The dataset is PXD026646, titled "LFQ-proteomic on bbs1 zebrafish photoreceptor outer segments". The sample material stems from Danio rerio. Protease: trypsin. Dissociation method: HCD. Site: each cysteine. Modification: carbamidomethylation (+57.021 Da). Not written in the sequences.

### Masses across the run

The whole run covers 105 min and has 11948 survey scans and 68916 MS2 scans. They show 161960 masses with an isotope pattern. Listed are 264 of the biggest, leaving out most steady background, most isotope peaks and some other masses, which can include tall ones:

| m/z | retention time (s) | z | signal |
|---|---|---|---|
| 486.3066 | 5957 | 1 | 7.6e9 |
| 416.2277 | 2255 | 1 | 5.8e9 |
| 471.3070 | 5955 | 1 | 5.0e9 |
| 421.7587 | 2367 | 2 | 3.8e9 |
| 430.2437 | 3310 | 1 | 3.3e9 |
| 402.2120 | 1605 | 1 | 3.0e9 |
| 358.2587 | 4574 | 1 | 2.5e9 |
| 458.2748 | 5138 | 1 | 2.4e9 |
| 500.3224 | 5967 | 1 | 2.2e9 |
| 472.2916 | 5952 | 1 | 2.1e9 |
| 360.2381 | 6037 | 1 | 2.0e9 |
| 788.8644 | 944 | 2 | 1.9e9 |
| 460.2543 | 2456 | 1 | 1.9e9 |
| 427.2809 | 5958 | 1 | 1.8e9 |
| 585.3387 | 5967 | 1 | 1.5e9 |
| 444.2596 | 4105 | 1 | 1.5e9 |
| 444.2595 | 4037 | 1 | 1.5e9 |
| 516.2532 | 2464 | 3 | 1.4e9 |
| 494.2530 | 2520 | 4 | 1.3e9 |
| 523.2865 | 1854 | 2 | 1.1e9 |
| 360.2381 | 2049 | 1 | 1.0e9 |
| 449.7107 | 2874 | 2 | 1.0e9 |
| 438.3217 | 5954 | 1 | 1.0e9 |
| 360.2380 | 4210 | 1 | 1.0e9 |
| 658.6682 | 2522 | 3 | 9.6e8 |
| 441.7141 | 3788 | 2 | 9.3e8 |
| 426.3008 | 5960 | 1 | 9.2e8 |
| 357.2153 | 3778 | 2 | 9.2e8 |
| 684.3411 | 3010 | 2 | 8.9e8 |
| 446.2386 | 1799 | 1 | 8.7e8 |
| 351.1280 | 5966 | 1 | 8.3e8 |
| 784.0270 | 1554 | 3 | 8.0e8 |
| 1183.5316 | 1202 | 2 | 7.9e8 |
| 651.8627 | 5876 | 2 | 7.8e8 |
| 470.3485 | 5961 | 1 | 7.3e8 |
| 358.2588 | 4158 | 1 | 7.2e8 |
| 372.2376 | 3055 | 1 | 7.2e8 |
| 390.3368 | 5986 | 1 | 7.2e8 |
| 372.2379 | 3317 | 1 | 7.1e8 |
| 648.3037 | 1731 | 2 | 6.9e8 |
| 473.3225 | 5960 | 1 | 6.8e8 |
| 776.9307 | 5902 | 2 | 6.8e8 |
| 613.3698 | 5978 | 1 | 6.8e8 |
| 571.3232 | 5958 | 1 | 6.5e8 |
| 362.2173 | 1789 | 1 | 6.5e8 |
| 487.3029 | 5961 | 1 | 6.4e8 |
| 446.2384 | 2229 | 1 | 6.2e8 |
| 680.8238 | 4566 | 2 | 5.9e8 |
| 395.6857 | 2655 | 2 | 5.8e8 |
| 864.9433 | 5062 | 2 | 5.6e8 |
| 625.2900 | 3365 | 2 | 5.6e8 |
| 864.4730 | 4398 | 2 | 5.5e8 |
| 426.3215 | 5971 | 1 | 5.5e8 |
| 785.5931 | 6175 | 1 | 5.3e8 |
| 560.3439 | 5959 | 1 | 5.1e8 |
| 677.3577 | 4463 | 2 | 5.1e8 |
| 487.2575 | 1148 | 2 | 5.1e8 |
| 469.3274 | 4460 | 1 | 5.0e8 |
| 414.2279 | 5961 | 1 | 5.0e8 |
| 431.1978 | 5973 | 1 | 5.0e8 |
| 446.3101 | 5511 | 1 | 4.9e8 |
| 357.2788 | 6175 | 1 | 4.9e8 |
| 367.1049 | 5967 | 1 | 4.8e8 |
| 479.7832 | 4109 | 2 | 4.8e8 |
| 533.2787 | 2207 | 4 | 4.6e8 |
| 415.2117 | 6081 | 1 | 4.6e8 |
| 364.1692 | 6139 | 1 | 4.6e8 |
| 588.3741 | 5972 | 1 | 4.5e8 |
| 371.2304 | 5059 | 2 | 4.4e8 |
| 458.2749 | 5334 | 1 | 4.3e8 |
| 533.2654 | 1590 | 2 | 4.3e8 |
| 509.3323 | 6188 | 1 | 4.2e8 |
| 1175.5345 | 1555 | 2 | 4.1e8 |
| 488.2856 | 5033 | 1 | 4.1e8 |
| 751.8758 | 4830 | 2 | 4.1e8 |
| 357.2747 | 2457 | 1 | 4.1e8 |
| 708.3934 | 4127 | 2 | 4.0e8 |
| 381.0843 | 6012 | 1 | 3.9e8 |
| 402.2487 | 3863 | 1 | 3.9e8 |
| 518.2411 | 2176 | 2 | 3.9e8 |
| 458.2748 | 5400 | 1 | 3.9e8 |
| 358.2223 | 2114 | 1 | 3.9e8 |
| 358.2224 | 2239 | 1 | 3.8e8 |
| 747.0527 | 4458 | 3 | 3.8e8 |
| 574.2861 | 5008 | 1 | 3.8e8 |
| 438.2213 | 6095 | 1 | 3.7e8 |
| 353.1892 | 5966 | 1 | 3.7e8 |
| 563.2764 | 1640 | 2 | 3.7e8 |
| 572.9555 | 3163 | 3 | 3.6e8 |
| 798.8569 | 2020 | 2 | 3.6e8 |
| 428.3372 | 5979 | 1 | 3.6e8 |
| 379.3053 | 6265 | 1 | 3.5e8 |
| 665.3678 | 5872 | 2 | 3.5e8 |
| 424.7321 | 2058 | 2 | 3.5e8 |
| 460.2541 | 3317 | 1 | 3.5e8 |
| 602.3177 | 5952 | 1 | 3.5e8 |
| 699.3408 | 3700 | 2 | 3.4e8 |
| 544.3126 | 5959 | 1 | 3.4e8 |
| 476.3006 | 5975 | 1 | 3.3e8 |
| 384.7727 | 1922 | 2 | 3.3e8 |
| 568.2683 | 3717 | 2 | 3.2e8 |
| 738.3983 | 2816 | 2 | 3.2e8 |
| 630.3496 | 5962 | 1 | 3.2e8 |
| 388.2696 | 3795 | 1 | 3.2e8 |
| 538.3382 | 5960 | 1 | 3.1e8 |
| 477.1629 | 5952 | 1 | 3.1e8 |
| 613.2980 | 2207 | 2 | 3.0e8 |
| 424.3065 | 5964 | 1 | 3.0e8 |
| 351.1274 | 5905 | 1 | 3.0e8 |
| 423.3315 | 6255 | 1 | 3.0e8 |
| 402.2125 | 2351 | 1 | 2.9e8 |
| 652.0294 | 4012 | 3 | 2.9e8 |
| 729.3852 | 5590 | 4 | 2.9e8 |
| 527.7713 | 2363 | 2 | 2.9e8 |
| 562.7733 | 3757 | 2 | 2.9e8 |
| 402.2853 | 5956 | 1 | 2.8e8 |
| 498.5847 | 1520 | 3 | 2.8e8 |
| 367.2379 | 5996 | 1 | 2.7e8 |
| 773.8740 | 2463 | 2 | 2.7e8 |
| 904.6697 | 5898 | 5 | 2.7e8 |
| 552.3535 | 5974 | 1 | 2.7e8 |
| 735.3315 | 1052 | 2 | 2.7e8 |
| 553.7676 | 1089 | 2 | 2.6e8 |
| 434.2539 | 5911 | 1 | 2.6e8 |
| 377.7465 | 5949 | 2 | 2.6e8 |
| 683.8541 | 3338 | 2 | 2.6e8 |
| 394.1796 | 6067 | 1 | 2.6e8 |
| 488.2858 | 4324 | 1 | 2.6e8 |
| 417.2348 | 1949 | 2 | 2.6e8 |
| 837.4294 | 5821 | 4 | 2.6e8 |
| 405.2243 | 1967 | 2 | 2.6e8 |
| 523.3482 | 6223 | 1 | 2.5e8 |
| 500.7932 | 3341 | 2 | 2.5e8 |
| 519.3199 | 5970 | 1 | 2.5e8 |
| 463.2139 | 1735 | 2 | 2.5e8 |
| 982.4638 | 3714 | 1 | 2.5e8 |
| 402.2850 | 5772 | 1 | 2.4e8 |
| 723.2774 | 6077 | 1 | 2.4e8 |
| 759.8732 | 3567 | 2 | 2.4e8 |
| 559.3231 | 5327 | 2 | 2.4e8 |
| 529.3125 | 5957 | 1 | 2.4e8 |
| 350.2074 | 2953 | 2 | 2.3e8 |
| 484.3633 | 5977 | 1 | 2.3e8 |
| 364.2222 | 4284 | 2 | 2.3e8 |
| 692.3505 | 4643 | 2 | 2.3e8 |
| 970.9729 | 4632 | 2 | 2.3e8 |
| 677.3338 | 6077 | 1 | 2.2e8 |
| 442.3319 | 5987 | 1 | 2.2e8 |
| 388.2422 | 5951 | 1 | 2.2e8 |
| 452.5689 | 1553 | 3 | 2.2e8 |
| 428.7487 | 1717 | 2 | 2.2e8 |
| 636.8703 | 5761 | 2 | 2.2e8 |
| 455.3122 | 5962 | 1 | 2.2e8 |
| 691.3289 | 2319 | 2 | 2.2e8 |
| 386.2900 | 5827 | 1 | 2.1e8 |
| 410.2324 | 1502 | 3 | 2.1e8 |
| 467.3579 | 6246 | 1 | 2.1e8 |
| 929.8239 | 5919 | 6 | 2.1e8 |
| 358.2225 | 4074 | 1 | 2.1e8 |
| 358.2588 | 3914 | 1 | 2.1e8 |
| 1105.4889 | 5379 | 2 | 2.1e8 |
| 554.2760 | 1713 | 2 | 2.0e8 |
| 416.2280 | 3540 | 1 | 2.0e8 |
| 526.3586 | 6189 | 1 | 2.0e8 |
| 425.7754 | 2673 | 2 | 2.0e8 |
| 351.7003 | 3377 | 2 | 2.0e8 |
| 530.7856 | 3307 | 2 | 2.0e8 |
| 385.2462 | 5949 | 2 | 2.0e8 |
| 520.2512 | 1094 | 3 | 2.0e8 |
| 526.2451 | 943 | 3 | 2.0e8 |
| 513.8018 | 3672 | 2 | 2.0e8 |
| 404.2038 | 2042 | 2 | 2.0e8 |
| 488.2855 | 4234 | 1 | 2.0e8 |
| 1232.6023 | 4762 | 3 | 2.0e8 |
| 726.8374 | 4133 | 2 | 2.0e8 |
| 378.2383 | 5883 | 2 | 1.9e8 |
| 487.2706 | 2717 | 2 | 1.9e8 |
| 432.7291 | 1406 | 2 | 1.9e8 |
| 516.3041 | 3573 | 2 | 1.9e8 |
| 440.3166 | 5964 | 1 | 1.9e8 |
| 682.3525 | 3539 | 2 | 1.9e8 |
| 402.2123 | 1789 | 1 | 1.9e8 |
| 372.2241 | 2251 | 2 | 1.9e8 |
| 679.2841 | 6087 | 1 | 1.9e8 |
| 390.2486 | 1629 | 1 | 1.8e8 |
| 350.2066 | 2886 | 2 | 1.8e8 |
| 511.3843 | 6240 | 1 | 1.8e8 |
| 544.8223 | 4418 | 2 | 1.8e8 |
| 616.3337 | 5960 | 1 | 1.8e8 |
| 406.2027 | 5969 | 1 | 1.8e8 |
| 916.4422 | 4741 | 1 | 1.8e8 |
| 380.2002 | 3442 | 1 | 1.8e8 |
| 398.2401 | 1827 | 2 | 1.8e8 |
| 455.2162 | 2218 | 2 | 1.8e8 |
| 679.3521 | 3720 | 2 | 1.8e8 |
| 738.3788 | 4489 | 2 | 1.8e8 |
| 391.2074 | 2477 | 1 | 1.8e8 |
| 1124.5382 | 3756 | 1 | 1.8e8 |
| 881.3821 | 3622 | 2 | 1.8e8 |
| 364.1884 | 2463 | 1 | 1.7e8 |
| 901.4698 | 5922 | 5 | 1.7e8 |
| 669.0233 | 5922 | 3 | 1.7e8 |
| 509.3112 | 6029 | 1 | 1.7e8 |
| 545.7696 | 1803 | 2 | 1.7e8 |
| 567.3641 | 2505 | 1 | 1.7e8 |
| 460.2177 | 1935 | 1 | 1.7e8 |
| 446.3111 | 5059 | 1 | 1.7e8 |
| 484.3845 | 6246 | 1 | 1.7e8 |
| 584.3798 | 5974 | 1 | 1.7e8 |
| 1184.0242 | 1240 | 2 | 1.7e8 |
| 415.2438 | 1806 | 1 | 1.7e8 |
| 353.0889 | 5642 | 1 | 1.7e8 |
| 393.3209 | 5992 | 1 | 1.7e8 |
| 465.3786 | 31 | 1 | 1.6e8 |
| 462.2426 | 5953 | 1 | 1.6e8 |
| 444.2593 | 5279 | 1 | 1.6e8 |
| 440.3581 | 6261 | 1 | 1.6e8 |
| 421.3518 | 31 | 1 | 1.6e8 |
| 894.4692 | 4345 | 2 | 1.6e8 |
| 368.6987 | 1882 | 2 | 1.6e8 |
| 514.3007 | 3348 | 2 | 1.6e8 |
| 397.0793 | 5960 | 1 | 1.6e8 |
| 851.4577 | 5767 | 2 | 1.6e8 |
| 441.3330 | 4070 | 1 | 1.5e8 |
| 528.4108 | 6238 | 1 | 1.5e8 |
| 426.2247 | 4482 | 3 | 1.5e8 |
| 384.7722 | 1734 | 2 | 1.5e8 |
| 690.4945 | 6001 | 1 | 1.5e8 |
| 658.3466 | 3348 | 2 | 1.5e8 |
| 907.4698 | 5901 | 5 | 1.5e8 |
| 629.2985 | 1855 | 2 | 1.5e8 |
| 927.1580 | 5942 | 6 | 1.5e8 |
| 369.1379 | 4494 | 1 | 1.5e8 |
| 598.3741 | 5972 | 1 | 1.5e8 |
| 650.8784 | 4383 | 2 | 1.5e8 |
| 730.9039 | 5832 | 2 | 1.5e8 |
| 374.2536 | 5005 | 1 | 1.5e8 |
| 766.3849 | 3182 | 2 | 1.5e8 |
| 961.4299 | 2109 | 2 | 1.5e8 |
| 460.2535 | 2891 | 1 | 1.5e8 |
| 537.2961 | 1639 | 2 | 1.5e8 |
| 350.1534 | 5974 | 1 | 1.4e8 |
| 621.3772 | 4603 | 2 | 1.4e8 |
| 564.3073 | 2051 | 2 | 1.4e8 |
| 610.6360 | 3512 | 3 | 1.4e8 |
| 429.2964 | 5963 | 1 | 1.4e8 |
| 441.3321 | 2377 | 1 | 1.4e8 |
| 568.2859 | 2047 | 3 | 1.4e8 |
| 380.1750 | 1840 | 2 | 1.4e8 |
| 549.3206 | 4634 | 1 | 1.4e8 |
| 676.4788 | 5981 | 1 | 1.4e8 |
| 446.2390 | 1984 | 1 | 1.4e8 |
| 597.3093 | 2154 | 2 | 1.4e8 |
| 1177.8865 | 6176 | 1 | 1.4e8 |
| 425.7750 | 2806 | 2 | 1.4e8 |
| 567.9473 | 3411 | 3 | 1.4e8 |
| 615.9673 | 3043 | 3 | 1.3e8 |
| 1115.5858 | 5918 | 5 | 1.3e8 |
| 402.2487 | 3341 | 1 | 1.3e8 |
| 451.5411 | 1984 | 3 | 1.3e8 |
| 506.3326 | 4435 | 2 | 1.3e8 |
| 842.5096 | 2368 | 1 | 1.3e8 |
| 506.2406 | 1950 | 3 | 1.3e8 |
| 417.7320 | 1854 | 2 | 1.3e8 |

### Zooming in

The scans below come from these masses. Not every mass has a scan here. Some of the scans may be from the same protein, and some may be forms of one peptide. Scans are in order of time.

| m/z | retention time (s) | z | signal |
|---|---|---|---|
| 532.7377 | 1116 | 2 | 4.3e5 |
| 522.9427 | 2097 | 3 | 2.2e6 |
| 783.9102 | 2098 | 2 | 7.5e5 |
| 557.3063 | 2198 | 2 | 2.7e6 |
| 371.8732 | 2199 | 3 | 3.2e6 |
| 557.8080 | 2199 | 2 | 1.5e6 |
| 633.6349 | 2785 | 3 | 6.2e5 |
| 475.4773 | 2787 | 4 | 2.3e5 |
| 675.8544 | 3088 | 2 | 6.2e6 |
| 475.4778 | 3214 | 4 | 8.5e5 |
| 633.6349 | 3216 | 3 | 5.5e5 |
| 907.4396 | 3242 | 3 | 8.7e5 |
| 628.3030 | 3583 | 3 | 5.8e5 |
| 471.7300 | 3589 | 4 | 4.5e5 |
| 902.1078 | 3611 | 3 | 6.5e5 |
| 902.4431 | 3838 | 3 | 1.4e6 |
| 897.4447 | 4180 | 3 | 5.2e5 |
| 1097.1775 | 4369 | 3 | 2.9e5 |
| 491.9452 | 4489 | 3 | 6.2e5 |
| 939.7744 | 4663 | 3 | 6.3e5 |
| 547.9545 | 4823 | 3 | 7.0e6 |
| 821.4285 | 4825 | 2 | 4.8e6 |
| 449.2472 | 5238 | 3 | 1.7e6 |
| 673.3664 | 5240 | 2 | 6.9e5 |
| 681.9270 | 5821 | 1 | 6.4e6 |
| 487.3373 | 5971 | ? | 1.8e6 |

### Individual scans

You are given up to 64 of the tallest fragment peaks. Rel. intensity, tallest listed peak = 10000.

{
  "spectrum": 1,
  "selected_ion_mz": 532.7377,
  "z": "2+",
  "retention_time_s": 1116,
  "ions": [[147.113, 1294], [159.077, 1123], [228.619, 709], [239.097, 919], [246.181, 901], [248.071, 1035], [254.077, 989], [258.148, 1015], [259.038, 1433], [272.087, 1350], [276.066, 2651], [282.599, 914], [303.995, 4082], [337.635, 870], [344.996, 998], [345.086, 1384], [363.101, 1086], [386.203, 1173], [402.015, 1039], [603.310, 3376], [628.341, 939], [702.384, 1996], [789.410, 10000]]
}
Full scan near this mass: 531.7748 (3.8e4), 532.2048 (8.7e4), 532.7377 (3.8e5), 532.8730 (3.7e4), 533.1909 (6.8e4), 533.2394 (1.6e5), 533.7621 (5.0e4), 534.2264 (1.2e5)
Top hit: DCSVNDQVK
Confidence in the match: very strong
Next best: n/a
Protein: Uncharacterized protein LOC569993 (zgc:162944, B0UYN4)
Matched peaks:
m/z 147.113: y1
m/z 246.181: y2
m/z 248.071: a2
m/z 276.066: b2
m/z 345.086: b3-H2O
m/z 363.101: b3
m/z 386.203: y7-H2O 2+
m/z 603.310: y5
m/z 702.384: y6
m/z 789.410: y7

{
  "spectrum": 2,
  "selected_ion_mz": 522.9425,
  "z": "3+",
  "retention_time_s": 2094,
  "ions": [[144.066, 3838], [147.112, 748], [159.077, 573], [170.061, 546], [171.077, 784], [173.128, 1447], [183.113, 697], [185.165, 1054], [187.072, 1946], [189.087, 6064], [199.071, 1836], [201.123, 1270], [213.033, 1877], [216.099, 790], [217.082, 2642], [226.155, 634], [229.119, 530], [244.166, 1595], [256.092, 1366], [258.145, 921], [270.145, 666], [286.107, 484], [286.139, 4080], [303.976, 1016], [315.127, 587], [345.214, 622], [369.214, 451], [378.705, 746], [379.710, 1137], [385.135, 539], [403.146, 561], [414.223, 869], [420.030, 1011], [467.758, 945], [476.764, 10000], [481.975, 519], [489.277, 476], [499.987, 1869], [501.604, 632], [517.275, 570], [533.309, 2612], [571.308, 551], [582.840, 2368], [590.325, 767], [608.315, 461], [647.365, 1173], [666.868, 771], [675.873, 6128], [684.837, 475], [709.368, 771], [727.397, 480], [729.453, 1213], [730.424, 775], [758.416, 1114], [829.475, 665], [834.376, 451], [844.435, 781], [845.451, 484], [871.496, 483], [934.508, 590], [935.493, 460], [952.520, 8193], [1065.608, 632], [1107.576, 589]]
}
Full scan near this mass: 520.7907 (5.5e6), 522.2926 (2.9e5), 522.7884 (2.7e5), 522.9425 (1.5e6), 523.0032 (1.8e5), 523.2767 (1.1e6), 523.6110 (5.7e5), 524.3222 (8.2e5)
Top hit: DTGEVIPQRPETPK
Confidence in the match: very strong
Next best: n/a
Protein: Uncharacterized protein cngb1a isoform X2 (cngb1a, A0AB32TCB0)
Matched peaks:
m/z 147.112: y1
m/z 159.077: internal-TG
m/z 187.072: internal-GE
m/z 189.087: a2
m/z 199.071: b2-H2O
m/z 217.082: b2
m/z 226.155: y2-H2O
m/z 229.119: y4-NH3 2+
m/z 244.166: y2
m/z 256.092: b3-H2O
m/z 286.139: internal-GEV
m/z 345.214: y3
m/z 385.135: b4-H2O
m/z 403.146: b4
m/z 467.758: y8-H2O 2+
m/z 476.764: y8 2+
m/z 533.309: y9 2+
m/z 571.308: y5
m/z 582.840: y10 2+
m/z 608.315: internal-PQRPE
m/z 647.365: y11 2+
m/z 666.868: y12-H2O 2+
m/z 675.873: y12 2+
m/z 934.508: y8-H2O
m/z 935.493: y8-NH3
m/z 952.520: y8
m/z 1065.608: y9

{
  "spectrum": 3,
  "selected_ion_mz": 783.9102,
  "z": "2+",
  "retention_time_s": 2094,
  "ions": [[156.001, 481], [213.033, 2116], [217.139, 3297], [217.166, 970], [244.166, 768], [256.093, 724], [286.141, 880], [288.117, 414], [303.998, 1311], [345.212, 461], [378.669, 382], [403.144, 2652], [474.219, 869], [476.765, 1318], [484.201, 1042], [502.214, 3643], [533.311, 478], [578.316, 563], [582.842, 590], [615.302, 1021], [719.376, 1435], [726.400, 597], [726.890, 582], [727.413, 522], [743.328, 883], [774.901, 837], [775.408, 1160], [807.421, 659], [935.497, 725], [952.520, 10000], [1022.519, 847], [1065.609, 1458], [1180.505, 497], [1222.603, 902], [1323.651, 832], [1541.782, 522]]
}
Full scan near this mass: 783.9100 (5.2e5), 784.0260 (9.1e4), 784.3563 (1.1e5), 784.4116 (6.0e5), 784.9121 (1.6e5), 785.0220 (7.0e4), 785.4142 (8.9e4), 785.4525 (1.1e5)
Same neutral mass as scan 2, at another charge and at about the same time. Recurring here: scan 2's b4, y2, y3, y8, y8 2+, y9, y9 2+ and y10 2+.
Top hit: DTGEVIPQRPETPK
Confidence in the match: very strong
Next best: n/a
Protein: Uncharacterized protein cngb1a isoform X2 (cngb1a, A0AB32TCB0)
Matched peaks:
m/z 244.166: y2
m/z 256.093: b3-H2O
m/z 286.141: internal-GEV
m/z 345.212: y3
m/z 403.144: b4
m/z 474.219: a5
m/z 476.765: y8 2+
m/z 484.201: b5-H2O
m/z 502.214: b5
m/z 533.311: y9 2+
m/z 582.842: y10 2+
m/z 615.302: b6
m/z 726.400: y13 2+
m/z 727.413: y6
m/z 774.901: prec-H2O 2+
m/z 775.408: prec-NH3 2+
m/z 935.497: y8-NH3
m/z 952.520: y8
m/z 1065.609: y9
m/z 1222.603: b11
m/z 1323.651: b12

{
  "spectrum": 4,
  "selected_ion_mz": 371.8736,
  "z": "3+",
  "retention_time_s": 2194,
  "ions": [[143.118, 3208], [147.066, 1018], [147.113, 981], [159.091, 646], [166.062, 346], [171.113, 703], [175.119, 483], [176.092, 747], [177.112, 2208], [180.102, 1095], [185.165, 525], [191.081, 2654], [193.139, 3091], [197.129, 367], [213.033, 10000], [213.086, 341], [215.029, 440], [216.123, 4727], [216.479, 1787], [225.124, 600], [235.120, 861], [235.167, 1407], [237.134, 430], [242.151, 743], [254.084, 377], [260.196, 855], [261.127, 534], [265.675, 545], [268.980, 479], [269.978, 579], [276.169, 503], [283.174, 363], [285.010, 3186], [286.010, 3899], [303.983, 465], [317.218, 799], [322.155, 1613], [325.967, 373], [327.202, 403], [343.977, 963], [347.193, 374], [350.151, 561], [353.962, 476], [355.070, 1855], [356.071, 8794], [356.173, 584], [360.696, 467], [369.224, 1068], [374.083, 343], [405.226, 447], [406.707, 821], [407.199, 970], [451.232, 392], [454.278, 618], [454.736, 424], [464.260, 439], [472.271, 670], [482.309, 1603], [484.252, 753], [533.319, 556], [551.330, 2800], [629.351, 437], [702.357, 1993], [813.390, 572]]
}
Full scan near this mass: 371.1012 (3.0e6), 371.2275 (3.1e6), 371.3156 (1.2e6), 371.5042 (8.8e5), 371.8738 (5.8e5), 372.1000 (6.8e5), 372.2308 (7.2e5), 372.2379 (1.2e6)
Top hit: AVLQAFHAEK
Confidence in the match: strong
Next best: n/a
Protein: Uncharacterized protein LOC569993 (zgc:162944, B0UYN4)
Matched peaks:
m/z 143.118: a2
m/z 147.113: y1
m/z 171.113: b2
m/z 347.193: y3
m/z 406.707: y7-H2O 2+
m/z 407.199: y7-NH3 2+
m/z 484.252: y4
m/z 702.357: y6
m/z 813.390: y7-NH3

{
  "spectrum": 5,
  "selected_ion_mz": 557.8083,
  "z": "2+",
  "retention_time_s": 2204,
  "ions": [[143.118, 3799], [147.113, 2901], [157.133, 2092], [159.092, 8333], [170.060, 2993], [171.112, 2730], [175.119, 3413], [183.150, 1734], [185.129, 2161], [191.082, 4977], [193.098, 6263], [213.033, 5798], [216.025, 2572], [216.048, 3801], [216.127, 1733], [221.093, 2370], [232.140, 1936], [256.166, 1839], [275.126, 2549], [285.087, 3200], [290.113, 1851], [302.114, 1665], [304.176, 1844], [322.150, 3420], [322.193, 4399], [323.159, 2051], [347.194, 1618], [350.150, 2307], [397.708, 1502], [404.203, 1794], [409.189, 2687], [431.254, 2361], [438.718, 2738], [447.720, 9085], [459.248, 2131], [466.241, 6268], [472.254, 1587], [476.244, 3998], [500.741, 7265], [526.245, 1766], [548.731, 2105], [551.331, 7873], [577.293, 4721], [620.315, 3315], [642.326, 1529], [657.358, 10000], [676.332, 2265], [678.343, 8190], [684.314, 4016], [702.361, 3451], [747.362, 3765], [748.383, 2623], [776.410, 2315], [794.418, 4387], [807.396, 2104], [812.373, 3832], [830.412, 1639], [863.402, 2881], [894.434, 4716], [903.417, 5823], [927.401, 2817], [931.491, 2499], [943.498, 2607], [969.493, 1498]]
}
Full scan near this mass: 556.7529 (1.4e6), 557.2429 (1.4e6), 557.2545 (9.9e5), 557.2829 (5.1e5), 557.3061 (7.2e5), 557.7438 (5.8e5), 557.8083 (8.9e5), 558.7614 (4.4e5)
Top hit: AVLQAFHAEK with an M+1 precursor
Confidence in the match: weak
Next best: n/a
Protein: Uncharacterized protein LOC569993 (zgc:162944, B0UYN4), if the peptide is right
Matched peaks:
m/z 143.118: a2
m/z 147.113: y1
m/z 171.112: b2
m/z 347.194: y3
m/z 466.241: y4-H2O
m/z 472.254: y8 2+
m/z 702.361: y6
m/z 830.412: y7
m/z 943.498: y8

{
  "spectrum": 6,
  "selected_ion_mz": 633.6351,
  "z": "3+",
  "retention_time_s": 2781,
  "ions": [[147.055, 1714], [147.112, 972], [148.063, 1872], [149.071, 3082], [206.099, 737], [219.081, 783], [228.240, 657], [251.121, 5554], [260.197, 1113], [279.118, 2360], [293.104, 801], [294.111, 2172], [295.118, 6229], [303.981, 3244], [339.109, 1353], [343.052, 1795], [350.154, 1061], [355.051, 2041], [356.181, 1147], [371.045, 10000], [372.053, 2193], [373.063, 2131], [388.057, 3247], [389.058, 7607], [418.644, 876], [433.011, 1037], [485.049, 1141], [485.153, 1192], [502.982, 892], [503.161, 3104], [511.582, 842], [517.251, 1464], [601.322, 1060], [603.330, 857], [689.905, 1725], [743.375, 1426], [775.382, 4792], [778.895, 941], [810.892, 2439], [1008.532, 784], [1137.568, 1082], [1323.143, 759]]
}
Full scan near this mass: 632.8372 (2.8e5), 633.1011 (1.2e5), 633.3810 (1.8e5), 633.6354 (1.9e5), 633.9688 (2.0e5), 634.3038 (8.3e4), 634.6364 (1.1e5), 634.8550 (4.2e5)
Top hit: MFAPNTDQM(ox)HVVDHLK
Confidence in the match: strong
Next best: n/a
Protein: Uncharacterized protein LOC569993 (zgc:162944, B0UYN4)
Matched peaks:
m/z 147.112: y1
m/z 251.121: a2
m/z 260.197: y2
m/z 279.118: b2
m/z 350.154: b3
m/z 517.251: y13 3+
m/z 743.375: y13-CH4SO 2+
m/z 775.382: y13 2+
m/z 778.895: y14-CH4SO 2+
m/z 810.892: y14 2+

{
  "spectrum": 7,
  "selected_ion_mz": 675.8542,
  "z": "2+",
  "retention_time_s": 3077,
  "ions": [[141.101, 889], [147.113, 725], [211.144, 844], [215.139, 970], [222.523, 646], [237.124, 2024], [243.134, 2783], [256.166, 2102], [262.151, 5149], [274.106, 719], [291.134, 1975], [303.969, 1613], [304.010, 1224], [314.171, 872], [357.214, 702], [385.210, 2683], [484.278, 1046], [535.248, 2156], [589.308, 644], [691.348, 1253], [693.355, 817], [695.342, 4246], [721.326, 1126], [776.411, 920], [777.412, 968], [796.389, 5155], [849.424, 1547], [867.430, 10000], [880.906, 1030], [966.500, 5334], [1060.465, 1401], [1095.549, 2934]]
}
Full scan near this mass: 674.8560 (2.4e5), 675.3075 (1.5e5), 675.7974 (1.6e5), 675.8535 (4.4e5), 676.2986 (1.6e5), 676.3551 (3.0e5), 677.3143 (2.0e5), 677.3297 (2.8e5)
Top hit: AALEVATGQTFSR
Confidence in the match: very strong
Next best: n/a
Protein: Uncharacterized protein cngb1a isoform X2 (cngb1a, A0AB32TCB0)
Matched peaks:
m/z 215.139: internal-LE-CO
m/z 243.134: internal-LE
m/z 256.166: b3
m/z 262.151: y2
m/z 314.171: internal-ALE
m/z 357.214: a4
m/z 385.210: b4
m/z 484.278: b5
m/z 695.342: y6
m/z 796.389: y7
m/z 849.424: y8-H2O
m/z 867.430: y8
m/z 966.500: y9
m/z 1095.549: y10

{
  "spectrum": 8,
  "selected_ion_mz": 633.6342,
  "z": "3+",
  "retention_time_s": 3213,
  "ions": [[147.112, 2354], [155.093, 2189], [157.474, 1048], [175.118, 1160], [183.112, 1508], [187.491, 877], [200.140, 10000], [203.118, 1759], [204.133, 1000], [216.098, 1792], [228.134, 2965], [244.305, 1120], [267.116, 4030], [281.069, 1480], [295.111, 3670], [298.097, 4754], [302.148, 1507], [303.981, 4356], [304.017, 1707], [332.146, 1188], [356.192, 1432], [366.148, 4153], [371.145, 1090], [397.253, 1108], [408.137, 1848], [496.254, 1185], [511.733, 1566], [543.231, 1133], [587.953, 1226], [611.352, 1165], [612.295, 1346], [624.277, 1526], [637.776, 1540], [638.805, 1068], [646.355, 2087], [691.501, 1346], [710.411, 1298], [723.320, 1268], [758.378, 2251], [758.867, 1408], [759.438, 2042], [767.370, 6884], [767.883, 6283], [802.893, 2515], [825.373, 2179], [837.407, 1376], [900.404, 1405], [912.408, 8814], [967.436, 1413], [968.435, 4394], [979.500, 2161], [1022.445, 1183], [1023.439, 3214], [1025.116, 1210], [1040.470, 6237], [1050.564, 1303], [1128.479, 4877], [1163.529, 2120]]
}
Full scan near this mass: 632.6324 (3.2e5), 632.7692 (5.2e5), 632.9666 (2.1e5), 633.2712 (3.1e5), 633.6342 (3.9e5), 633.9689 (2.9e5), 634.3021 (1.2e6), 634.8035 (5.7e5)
Top hit: M(ox)FAPNTDQMHVVDHLK
Confidence in the match: strong
Next best: n/a
Protein: Uncharacterized protein LOC569993 (zgc:162944, B0UYN4)
Matched peaks:
m/z 147.112: y1
m/z 267.116: a2
m/z 295.111: b2
m/z 302.148: b3-CH4SO
m/z 366.148: b3
m/z 397.253: y3
m/z 611.352: y5
m/z 612.295: prec-CH4SO 3+
m/z 710.411: y6
m/z 758.378: y13-H2O 2+
m/z 758.867: y13-NH3 2+
m/z 767.370: y13 2+
m/z 802.893: y14 2+

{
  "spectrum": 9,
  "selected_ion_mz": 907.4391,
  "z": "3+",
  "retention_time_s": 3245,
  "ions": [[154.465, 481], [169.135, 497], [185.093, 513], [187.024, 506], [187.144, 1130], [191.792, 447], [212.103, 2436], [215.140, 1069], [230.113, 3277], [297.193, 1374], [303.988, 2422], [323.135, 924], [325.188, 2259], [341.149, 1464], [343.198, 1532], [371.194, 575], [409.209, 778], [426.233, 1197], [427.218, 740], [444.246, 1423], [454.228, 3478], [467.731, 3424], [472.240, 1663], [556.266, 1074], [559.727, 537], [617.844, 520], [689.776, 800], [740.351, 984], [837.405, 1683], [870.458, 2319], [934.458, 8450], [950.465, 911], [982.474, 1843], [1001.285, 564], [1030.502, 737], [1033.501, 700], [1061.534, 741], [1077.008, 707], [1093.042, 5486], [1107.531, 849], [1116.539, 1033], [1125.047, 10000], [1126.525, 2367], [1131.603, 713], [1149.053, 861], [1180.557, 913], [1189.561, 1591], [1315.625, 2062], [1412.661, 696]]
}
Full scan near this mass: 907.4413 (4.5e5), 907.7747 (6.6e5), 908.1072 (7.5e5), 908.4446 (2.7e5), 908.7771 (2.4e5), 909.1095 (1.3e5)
Top hit: GATLEPSTPISGM(ox)SSTGPVPPPSPM(ox)HR
Confidence in the match: strong
Next best: n/a
Protein: Uncharacterized protein cngb1a isoform X2 (cngb1a, A0AB32TCB0)
Matched peaks:
m/z 185.093: internal-PS
m/z 187.144: internal-TL-CO
m/z 212.103: b3-H2O
m/z 215.140: internal-TL
m/z 230.113: b3
m/z 325.188: b4-H2O
m/z 343.198: b4
m/z 427.218: internal-LEPS
m/z 444.246: a5
m/z 454.228: b5-H2O
m/z 467.731: y8 2+
m/z 472.240: b5
m/z 556.266: y4
m/z 740.351: y6
m/z 837.405: y7
m/z 870.458: y8-CH4SO
m/z 934.458: y8
m/z 982.474: y19 2+
m/z 1093.042: y22-CH4SO 2+
m/z 1125.047: y22 2+
m/z 1180.557: y23-H2O 2+
m/z 1189.561: y23 2+

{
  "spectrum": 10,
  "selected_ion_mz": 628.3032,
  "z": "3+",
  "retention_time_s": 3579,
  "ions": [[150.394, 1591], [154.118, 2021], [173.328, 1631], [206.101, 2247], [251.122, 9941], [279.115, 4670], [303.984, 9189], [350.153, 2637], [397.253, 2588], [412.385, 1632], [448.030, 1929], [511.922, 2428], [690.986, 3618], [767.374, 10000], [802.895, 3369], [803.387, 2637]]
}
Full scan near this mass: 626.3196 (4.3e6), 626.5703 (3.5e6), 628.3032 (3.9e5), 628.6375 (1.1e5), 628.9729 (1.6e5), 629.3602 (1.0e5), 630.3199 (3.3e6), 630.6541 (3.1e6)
Compared with scan 8, this peptide measures about 15.99 Da lighter. Shared peaks include that scan's y3, y13 2+ and y14 2+. Moved by the same mass: scan 8's b2 to 279.115, b3 to 350.153.
Top hit: MFAPNTDQMHVVDHLK
Confidence in the match: weak
Next best: n/a
Protein: Uncharacterized protein LOC569993 (zgc:162944, B0UYN4), if the peptide is right
Matched peaks:
m/z 251.122: a2
m/z 279.115: b2
m/z 350.153: b3
m/z 397.253: y3
m/z 511.922: y13 3+
m/z 767.374: y13 2+
m/z 802.895: y14 2+

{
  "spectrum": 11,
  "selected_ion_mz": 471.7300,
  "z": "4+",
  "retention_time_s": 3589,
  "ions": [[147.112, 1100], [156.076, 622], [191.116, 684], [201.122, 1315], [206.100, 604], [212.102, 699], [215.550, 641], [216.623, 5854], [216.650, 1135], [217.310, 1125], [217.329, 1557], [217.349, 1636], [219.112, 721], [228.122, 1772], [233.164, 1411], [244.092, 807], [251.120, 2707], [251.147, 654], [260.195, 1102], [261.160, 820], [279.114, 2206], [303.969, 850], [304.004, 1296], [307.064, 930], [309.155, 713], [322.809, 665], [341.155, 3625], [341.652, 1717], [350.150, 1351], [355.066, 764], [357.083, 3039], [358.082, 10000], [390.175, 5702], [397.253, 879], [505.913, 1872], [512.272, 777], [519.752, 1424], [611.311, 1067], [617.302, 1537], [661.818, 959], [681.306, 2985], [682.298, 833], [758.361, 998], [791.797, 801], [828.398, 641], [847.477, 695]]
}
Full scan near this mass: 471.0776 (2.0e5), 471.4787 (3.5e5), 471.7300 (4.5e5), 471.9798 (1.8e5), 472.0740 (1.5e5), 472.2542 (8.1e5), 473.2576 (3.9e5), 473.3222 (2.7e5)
Top hit: MFAPNTDQMHVVDHLK with an M+1 precursor
Confidence in the match: very strong
Next best: n/a
Protein: Uncharacterized protein LOC569993 (zgc:162944, B0UYN4)
Matched peaks:
m/z 147.112: y1
m/z 251.120: a2
m/z 260.195: y2
m/z 279.114: b2
m/z 350.150: b3
m/z 397.253: y3
m/z 661.818: y11 2+
m/z 758.361: y13-H2O 2+
m/z 847.477: y7

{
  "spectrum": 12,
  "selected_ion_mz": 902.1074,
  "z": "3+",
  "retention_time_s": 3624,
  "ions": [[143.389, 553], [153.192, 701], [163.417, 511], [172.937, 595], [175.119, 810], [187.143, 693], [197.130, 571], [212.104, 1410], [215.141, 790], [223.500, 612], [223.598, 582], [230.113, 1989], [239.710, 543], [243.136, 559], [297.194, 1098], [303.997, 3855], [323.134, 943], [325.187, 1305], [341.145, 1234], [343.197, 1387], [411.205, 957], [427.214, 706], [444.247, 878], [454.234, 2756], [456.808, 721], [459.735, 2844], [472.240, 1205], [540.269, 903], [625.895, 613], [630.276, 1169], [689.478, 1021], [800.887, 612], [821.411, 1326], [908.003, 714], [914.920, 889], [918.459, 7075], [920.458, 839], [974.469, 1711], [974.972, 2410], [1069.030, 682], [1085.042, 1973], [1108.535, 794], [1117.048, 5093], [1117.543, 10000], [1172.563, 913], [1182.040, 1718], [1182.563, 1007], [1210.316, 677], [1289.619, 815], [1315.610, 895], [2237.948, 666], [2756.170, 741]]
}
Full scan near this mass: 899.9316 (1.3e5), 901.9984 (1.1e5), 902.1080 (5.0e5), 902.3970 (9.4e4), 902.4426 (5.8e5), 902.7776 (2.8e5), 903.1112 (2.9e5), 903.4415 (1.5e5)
Relative to scan 9, the neutral mass is about 16.00 Da lighter. Recurring here: scan 9's b3, b4 and b5. Shifted by that mass, divided by the ion's charge: that scan's y4 to 540.269, y7 to 821.411, y8 to 918.459, y8 2+ to 459.735, y19 2+ to 974.469.
Top hit: GATLEPSTPISGM(ox)SSTGPVPPPSPMHR
Confidence in the match: strong
Next best: n/a
Protein: Uncharacterized protein cngb1a isoform X2 (cngb1a, A0AB32TCB0)
Matched peaks:
m/z 175.119: y1
m/z 187.143: internal-TL-CO
m/z 197.130: internal-PV
m/z 212.104: b3-H2O
m/z 215.141: internal-TL
m/z 230.113: b3
m/z 325.187: b4-H2O
m/z 343.197: b4
m/z 411.205: y7 2+
m/z 444.247: a5
m/z 454.234: b5-H2O
m/z 459.735: y8 2+
m/z 472.240: b5
m/z 540.269: y4
m/z 821.411: y7
m/z 918.459: y8
m/z 974.469: y19 2+
m/z 974.972: y19 2+ 13C
m/z 1085.042: y22-CH4SO 2+
m/z 1108.535: y22-NH3 2+
m/z 1117.048: y22 2+
m/z 1117.543: y22 2+ 13C
m/z 1172.563: y23-H2O 2+
m/z 1315.610: y26-NH3 2+

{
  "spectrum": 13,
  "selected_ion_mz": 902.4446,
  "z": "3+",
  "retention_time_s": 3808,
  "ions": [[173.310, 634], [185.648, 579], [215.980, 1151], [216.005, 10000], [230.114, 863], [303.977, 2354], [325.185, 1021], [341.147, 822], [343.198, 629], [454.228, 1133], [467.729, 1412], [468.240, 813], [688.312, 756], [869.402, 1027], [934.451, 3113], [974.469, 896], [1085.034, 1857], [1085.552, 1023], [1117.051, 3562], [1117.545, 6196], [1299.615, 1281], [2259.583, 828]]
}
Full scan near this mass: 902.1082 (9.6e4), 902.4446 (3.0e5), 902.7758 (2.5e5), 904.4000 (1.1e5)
Top hit: GATLEPSTPISGMSSTGPVPPPSPM(ox)HR with an M+1 precursor
Confidence in the match: weak
Next best: n/a
Protein: Uncharacterized protein cngb1a isoform X2 (cngb1a, A0AB32TCB0), if the peptide is right
Matched peaks:
m/z 230.114: b3
m/z 325.185: b4-H2O
m/z 343.198: b4
m/z 454.228: b5-H2O
m/z 467.729: y8 2+
m/z 869.402: y17 2+
m/z 934.451: y8
m/z 974.469: y19 2+

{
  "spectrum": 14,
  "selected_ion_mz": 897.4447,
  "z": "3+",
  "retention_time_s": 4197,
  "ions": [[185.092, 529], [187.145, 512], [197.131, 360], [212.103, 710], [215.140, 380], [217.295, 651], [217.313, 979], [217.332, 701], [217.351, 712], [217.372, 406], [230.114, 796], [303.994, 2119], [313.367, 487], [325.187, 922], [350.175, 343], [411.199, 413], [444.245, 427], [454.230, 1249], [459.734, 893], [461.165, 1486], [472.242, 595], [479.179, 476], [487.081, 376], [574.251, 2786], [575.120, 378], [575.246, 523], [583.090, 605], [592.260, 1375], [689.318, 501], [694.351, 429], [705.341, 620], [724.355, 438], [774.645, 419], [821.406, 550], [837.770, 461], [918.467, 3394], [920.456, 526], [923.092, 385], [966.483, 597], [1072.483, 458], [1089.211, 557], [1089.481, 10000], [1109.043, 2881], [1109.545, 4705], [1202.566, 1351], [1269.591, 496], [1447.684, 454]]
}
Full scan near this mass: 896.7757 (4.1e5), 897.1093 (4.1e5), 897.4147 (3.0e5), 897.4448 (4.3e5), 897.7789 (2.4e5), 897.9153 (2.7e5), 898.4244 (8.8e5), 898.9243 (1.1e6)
Top hit: GATLEPSTPISGMSSTGPVPPPSPMHR with an M+2 precursor
Confidence in the match: weak
Next best: n/a
Protein: Uncharacterized protein cngb1a isoform X2 (cngb1a, A0AB32TCB0), if the peptide is right
Matched peaks:
m/z 212.103: b3-H2O
m/z 230.114: b3
m/z 325.187: b4-H2O
m/z 444.245: a5
m/z 454.230: b5-H2O
m/z 459.734: y8 2+
m/z 472.242: b5
m/z 724.355: y6
m/z 821.406: y7
m/z 918.467: y8
m/z 966.483: y19 2+
m/z 1109.043: y22 2+
m/z 1109.545: y22 2+ 13C

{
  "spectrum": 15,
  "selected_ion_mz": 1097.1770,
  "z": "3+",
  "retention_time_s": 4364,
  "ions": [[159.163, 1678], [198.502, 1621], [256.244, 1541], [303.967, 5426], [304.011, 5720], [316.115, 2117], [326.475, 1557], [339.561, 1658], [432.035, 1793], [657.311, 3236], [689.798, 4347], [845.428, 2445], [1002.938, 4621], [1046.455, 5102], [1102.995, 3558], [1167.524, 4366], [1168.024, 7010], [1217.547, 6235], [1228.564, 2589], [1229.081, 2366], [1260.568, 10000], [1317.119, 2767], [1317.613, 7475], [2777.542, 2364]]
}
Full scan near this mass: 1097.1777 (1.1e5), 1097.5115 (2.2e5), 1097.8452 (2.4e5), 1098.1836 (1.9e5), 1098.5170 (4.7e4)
Top hit: VEGEEILSVEISPAEGAEAEM(ox)EEPQKTEDK
Confidence in the match: weak
Next best: n/a
Protein: Uncharacterized protein cngb1a isoform X2 (cngb1a, A0AB32TCB0), if the peptide is right
Matched peaks:
m/z 316.115: internal-EGE
m/z 657.311: b6
m/z 845.428: y7
m/z 1002.938: y18 2+
m/z 1046.455: y19 2+
m/z 1102.995: y20 2+
m/z 1167.524: y21 2+
m/z 1168.024: y21 2+ 13C
m/z 1228.564: y23-CH4SO 2+
m/z 1260.568: y23 2+
m/z 1317.119: y24 2+
m/z 1317.613: y24 2+ 13C

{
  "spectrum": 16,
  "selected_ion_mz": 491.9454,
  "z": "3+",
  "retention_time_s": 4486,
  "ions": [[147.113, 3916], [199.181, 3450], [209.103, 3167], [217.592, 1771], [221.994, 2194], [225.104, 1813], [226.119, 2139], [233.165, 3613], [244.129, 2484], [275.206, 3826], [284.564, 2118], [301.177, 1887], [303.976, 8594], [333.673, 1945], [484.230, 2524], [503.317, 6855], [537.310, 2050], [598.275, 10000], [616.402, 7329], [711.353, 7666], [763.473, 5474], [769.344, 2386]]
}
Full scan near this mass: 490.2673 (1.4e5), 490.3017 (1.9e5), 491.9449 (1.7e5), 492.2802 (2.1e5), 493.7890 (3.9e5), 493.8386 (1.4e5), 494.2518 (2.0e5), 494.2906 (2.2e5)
Top hit: AHGFANLFILDKK
Confidence in the match: very strong
Next best: n/a
Protein: Uncharacterized protein cngb1a isoform X2 (cngb1a, A0AB32TCB0)
Matched peaks:
m/z 147.113: y1
m/z 209.103: b2
m/z 244.129: internal-DK
m/z 275.206: y2
m/z 484.230: b5
m/z 503.317: y4
m/z 598.275: b6
m/z 616.402: y5
m/z 711.353: b7
m/z 763.473: y6

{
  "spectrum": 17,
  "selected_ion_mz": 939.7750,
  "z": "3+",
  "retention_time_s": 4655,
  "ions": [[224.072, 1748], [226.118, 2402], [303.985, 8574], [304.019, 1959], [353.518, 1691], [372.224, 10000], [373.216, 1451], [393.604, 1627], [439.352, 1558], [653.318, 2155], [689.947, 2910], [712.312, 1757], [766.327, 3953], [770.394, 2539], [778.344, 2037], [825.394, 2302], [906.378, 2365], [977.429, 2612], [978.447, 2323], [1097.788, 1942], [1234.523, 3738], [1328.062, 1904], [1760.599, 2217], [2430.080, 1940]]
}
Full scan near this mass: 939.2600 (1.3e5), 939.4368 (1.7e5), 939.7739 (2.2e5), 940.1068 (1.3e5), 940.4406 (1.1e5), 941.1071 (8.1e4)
Top hit: VEGEEILSVEISPAEGAEAEM(ox)EEPQK with an M+1 precursor
Confidence in the match: weak
Next best: n/a
Protein: Uncharacterized protein cngb1a isoform X2 (cngb1a, A0AB32TCB0), if the peptide is right
Matched peaks:
m/z 372.224: y3
m/z 766.327: y14 2+
m/z 770.394: b7
m/z 906.378: y7
m/z 977.429: y8
m/z 1234.523: y11

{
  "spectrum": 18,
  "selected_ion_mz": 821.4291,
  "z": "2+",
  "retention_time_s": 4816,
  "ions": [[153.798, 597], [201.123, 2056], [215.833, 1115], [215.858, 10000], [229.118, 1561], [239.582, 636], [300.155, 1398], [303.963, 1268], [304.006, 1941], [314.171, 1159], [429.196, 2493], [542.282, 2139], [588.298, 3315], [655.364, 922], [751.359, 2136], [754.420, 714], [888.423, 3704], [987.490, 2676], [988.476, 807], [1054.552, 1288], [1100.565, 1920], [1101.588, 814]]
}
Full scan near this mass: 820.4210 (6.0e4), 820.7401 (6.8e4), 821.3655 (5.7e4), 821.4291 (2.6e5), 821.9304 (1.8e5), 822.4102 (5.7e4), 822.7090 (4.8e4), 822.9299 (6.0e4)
Top hit: DLAEILVHYPESQK
Confidence in the match: very strong
Next best: n/a
Protein: Uncharacterized protein cngb1a isoform X2 (cngb1a, A0AB32TCB0)
Matched peaks:
m/z 201.123: a2
m/z 229.118: b2
m/z 300.155: b3
m/z 314.171: internal-LAE
m/z 429.196: b4
m/z 542.282: b5
m/z 588.298: y5
m/z 655.364: b6
m/z 751.359: y6
m/z 888.423: y7
m/z 987.490: y8
m/z 1054.552: b9
m/z 1100.565: y9

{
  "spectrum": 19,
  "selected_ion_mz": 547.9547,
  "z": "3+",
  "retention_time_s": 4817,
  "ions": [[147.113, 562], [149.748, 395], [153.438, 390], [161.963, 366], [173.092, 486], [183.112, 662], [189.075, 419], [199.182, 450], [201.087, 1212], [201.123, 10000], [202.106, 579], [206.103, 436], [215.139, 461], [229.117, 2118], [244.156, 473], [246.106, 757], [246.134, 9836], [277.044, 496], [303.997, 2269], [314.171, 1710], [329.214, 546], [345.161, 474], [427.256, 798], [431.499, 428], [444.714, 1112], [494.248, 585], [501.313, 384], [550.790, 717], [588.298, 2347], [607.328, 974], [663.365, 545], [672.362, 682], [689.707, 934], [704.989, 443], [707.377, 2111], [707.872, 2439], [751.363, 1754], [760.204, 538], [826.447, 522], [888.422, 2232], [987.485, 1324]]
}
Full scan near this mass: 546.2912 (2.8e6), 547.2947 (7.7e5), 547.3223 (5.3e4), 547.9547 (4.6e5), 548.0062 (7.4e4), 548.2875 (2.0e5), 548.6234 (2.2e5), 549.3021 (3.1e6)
The same neutral mass as scan 18, at another charge and at about the same time. Recurring here: that scan's b2, y5, y6, y7 and y8.
Top hit: DLAEILVHYPESQK
Confidence in the match: very strong
Next best: n/a
Protein: Uncharacterized protein cngb1a isoform X2 (cngb1a, A0AB32TCB0)
Matched peaks:
m/z 147.113: y1
m/z 173.092: y3-NH3 2+
m/z 201.087: internal-AE
m/z 201.123: a2
m/z 229.117: b2
m/z 314.171: internal-LAE
m/z 427.256: internal-LAEI
m/z 444.714: y7 2+
m/z 494.248: y8 2+
m/z 550.790: y9 2+
m/z 588.298: y5
m/z 607.328: y10 2+
m/z 707.377: y12 2+
m/z 707.872: y12 2+ 13C
m/z 751.363: y6
m/z 888.422: y7
m/z 987.485: y8

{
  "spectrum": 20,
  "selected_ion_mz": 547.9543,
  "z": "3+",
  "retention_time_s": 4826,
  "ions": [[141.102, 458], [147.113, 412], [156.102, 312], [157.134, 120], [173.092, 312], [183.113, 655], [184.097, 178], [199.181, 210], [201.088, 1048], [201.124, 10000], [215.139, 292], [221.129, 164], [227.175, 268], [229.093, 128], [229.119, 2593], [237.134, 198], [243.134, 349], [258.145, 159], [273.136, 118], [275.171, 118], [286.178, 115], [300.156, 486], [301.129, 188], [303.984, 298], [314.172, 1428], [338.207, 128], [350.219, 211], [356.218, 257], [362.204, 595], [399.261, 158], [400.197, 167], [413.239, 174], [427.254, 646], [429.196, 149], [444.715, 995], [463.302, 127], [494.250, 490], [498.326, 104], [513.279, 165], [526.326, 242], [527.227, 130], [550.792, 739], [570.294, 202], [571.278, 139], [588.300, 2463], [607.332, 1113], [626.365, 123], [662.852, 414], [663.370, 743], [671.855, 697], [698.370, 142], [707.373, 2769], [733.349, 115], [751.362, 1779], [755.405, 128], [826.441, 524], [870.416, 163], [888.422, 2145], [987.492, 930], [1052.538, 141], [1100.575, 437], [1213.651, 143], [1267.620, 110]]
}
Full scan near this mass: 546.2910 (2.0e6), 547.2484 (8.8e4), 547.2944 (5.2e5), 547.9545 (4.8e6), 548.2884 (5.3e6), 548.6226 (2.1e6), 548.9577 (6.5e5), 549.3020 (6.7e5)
Same precursor as scan 19 and at about the same time. Shared peaks include scan 19's y6, y7, y7 2+, y8, y8 2+, y9 2+, y10 2+ and y12 2+.
Top hit: DLAEILVHYPESQK
Confidence in the match: very strong
Next best: n/a
Protein: Uncharacterized protein cngb1a isoform X2 (cngb1a, A0AB32TCB0)
Matched peaks:
m/z 147.113: y1
m/z 173.092: y3-NH3 2+
m/z 199.181: internal-IL-CO
m/z 201.088: internal-AE
m/z 201.124: a2
m/z 215.139: internal-EI-CO
m/z 227.175: internal-IL
m/z 229.119: b2
m/z 237.134: internal-VH
m/z 243.134: internal-EI
m/z 258.145: y2-NH3
m/z 273.136: internal-HY-CO
m/z 275.171: y2
m/z 300.156: b3
m/z 301.129: internal-HY
m/z 314.172: internal-LAE
m/z 338.207: internal-EIL-H2O
m/z 350.219: internal-LVH
m/z 356.218: internal-EIL
m/z 362.204: y3
m/z 400.197: internal-VHY
m/z 427.254: internal-LAEI
m/z 429.196: b4
m/z 444.715: y7 2+
m/z 463.302: internal-ILVH
m/z 494.250: y8 2+
m/z 513.279: internal-LVHY
m/z 527.227: internal-HYPE
m/z 550.792: y9 2+
m/z 570.294: y5-H2O
m/z 571.278: y5-NH3
m/z 588.300: y5
m/z 607.332: y10 2+
m/z 662.852: y11-H2O 2+
m/z 671.855: y11 2+
m/z 698.370: y12-H2O 2+
m/z 707.373: y12 2+
m/z 733.349: y6-H2O
m/z 751.362: y6
m/z 755.405: y13-NH3 2+
m/z 870.416: y7-H2O
m/z 888.422: y7
m/z 987.492: y8
m/z 1100.575: y9
m/z 1213.651: y10

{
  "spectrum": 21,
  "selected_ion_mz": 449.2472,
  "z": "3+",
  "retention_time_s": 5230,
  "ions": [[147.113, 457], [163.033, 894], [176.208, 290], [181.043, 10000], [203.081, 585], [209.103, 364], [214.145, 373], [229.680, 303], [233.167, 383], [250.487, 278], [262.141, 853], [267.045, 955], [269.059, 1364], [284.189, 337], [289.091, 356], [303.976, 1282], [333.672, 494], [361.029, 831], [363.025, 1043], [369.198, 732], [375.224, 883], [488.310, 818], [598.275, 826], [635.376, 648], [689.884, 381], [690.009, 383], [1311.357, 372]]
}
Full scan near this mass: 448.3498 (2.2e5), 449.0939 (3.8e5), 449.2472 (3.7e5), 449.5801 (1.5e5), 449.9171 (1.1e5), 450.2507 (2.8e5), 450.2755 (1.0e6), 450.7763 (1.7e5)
Against scan 16, the neutral mass is about 128.09 Da lighter. Recurring here: that scan's b2, b6 and y1. Moved by the same mass: that scan's y4 to 375.224 (y3 here), y5 to 488.310 (y4 here), y6 to 635.376 (y5 here).
Top hit: AHGFANLFILDK
Confidence in the match: very strong
Next best: n/a
Protein: Uncharacterized protein cngb1a isoform X2 (cngb1a, A0AB32TCB0)
Matched peaks:
m/z 147.113: y1
m/z 209.103: b2
m/z 262.141: y2
m/z 375.224: y3
m/z 488.310: y4
m/z 598.275: b6
m/z 635.376: y5

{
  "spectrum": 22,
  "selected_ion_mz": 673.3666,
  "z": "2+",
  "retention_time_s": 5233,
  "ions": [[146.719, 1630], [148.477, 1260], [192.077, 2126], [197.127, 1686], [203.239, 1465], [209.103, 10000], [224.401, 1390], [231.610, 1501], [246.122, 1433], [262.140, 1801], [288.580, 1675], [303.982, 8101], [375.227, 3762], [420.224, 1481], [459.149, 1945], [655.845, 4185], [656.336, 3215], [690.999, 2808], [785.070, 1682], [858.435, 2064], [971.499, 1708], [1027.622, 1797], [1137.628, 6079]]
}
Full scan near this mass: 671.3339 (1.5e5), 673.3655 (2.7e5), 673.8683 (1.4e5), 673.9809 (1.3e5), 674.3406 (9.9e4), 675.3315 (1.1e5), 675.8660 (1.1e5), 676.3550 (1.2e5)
The same neutral mass as scan 21, in a different charge state and at about the same time. Shared peaks include that scan's b2, y2 and y3.
Top hit: AHGFANLFILDK
Confidence in the match: strong
Next best: n/a
Protein: Uncharacterized protein cngb1a isoform X2 (cngb1a, A0AB32TCB0)
Matched peaks:
m/z 209.103: b2
m/z 262.140: y2
m/z 375.227: y3
m/z 858.435: b8
m/z 971.499: b9
m/z 1137.628: y10

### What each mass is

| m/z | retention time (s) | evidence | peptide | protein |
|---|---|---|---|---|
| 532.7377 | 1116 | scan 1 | DCSVNDQVK | Uncharacterized protein LOC569993 (B0UYN4) |
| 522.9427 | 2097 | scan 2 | DTGEVIPQRPETPK | cngb1a |
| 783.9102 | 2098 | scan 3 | DTGEVIPQRPETPK | cngb1a |
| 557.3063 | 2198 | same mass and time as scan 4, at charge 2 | AVLQAFHAEK | Uncharacterized protein LOC569993 (B0UYN4) |
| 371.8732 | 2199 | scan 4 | AVLQAFHAEK | Uncharacterized protein LOC569993 (B0UYN4) |
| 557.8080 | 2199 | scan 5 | AVLQAFHAEK with an M+1 precursor (uncertain) | Uncharacterized protein LOC569993 (B0UYN4), if the peptide is right |
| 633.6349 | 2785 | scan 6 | MFAPNTDQM(ox)HVVDHLK | Uncharacterized protein LOC569993 (B0UYN4) |
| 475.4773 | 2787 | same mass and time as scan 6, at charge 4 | MFAPNTDQM(ox)HVVDHLK | Uncharacterized protein LOC569993 (B0UYN4) |
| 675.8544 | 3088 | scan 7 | AALEVATGQTFSR | cngb1a |
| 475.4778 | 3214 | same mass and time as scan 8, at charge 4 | M(ox)FAPNTDQMHVVDHLK | Uncharacterized protein LOC569993 (B0UYN4) |
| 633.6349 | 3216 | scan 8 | M(ox)FAPNTDQMHVVDHLK | Uncharacterized protein LOC569993 (B0UYN4) |
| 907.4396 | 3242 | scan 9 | GATLEPSTPISGM(ox)SSTGPVPPPSPM(ox)HR | cngb1a |
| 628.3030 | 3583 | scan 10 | MFAPNTDQMHVVDHLK (uncertain) | Uncharacterized protein LOC569993 (B0UYN4), if the peptide is right |
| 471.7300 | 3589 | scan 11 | MFAPNTDQMHVVDHLK with an M+1 precursor | Uncharacterized protein LOC569993 (B0UYN4) |
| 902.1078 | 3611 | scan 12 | GATLEPSTPISGM(ox)SSTGPVPPPSPMHR | cngb1a |
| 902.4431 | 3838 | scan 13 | GATLEPSTPISGMSSTGPVPPPSPM(ox)HR with an M+1 precursor (uncertain) | cngb1a, if the peptide is right |
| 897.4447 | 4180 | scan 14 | GATLEPSTPISGMSSTGPVPPPSPMHR with an M+2 precursor (uncertain) | cngb1a, if the peptide is right |
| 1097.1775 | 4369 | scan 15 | VEGEEILSVEISPAEGAEAEM(ox)EEPQKTEDK (uncertain) | cngb1a, if the peptide is right |
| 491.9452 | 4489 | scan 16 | AHGFANLFILDKK | cngb1a |
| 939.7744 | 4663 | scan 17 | VEGEEILSVEISPAEGAEAEM(ox)EEPQK with an M+1 precursor (uncertain) | cngb1a, if the peptide is right |
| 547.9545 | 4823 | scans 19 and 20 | DLAEILVHYPESQK | cngb1a |
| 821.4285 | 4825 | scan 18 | DLAEILVHYPESQK | cngb1a |
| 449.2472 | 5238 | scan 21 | AHGFANLFILDK | cngb1a |
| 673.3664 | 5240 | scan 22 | AHGFANLFILDK | cngb1a |
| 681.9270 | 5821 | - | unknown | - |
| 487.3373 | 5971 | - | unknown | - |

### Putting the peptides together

- Scans 1, 4, 6, 8 and 11: 3 peptides of Uncharacterized protein LOC569993 (zgc:162944, B0UYN4). These scans cover residues 39-54 and 111-129 of its 224 residues. Scans 5 and 10 may belong here too.
- Scans 2, 3, 7, 9, 12, 16, 18, 19, 20, 21 and 22: 6 peptides of Uncharacterized protein cngb1a isoform X2 (cngb1a, A0AB32TCB0). These scans cover residues 1127-1153, 1178-1191, 1195-1207 and 1214-1240 of its 1301 residues. Scans 13, 14, 15 and 17 may belong here too.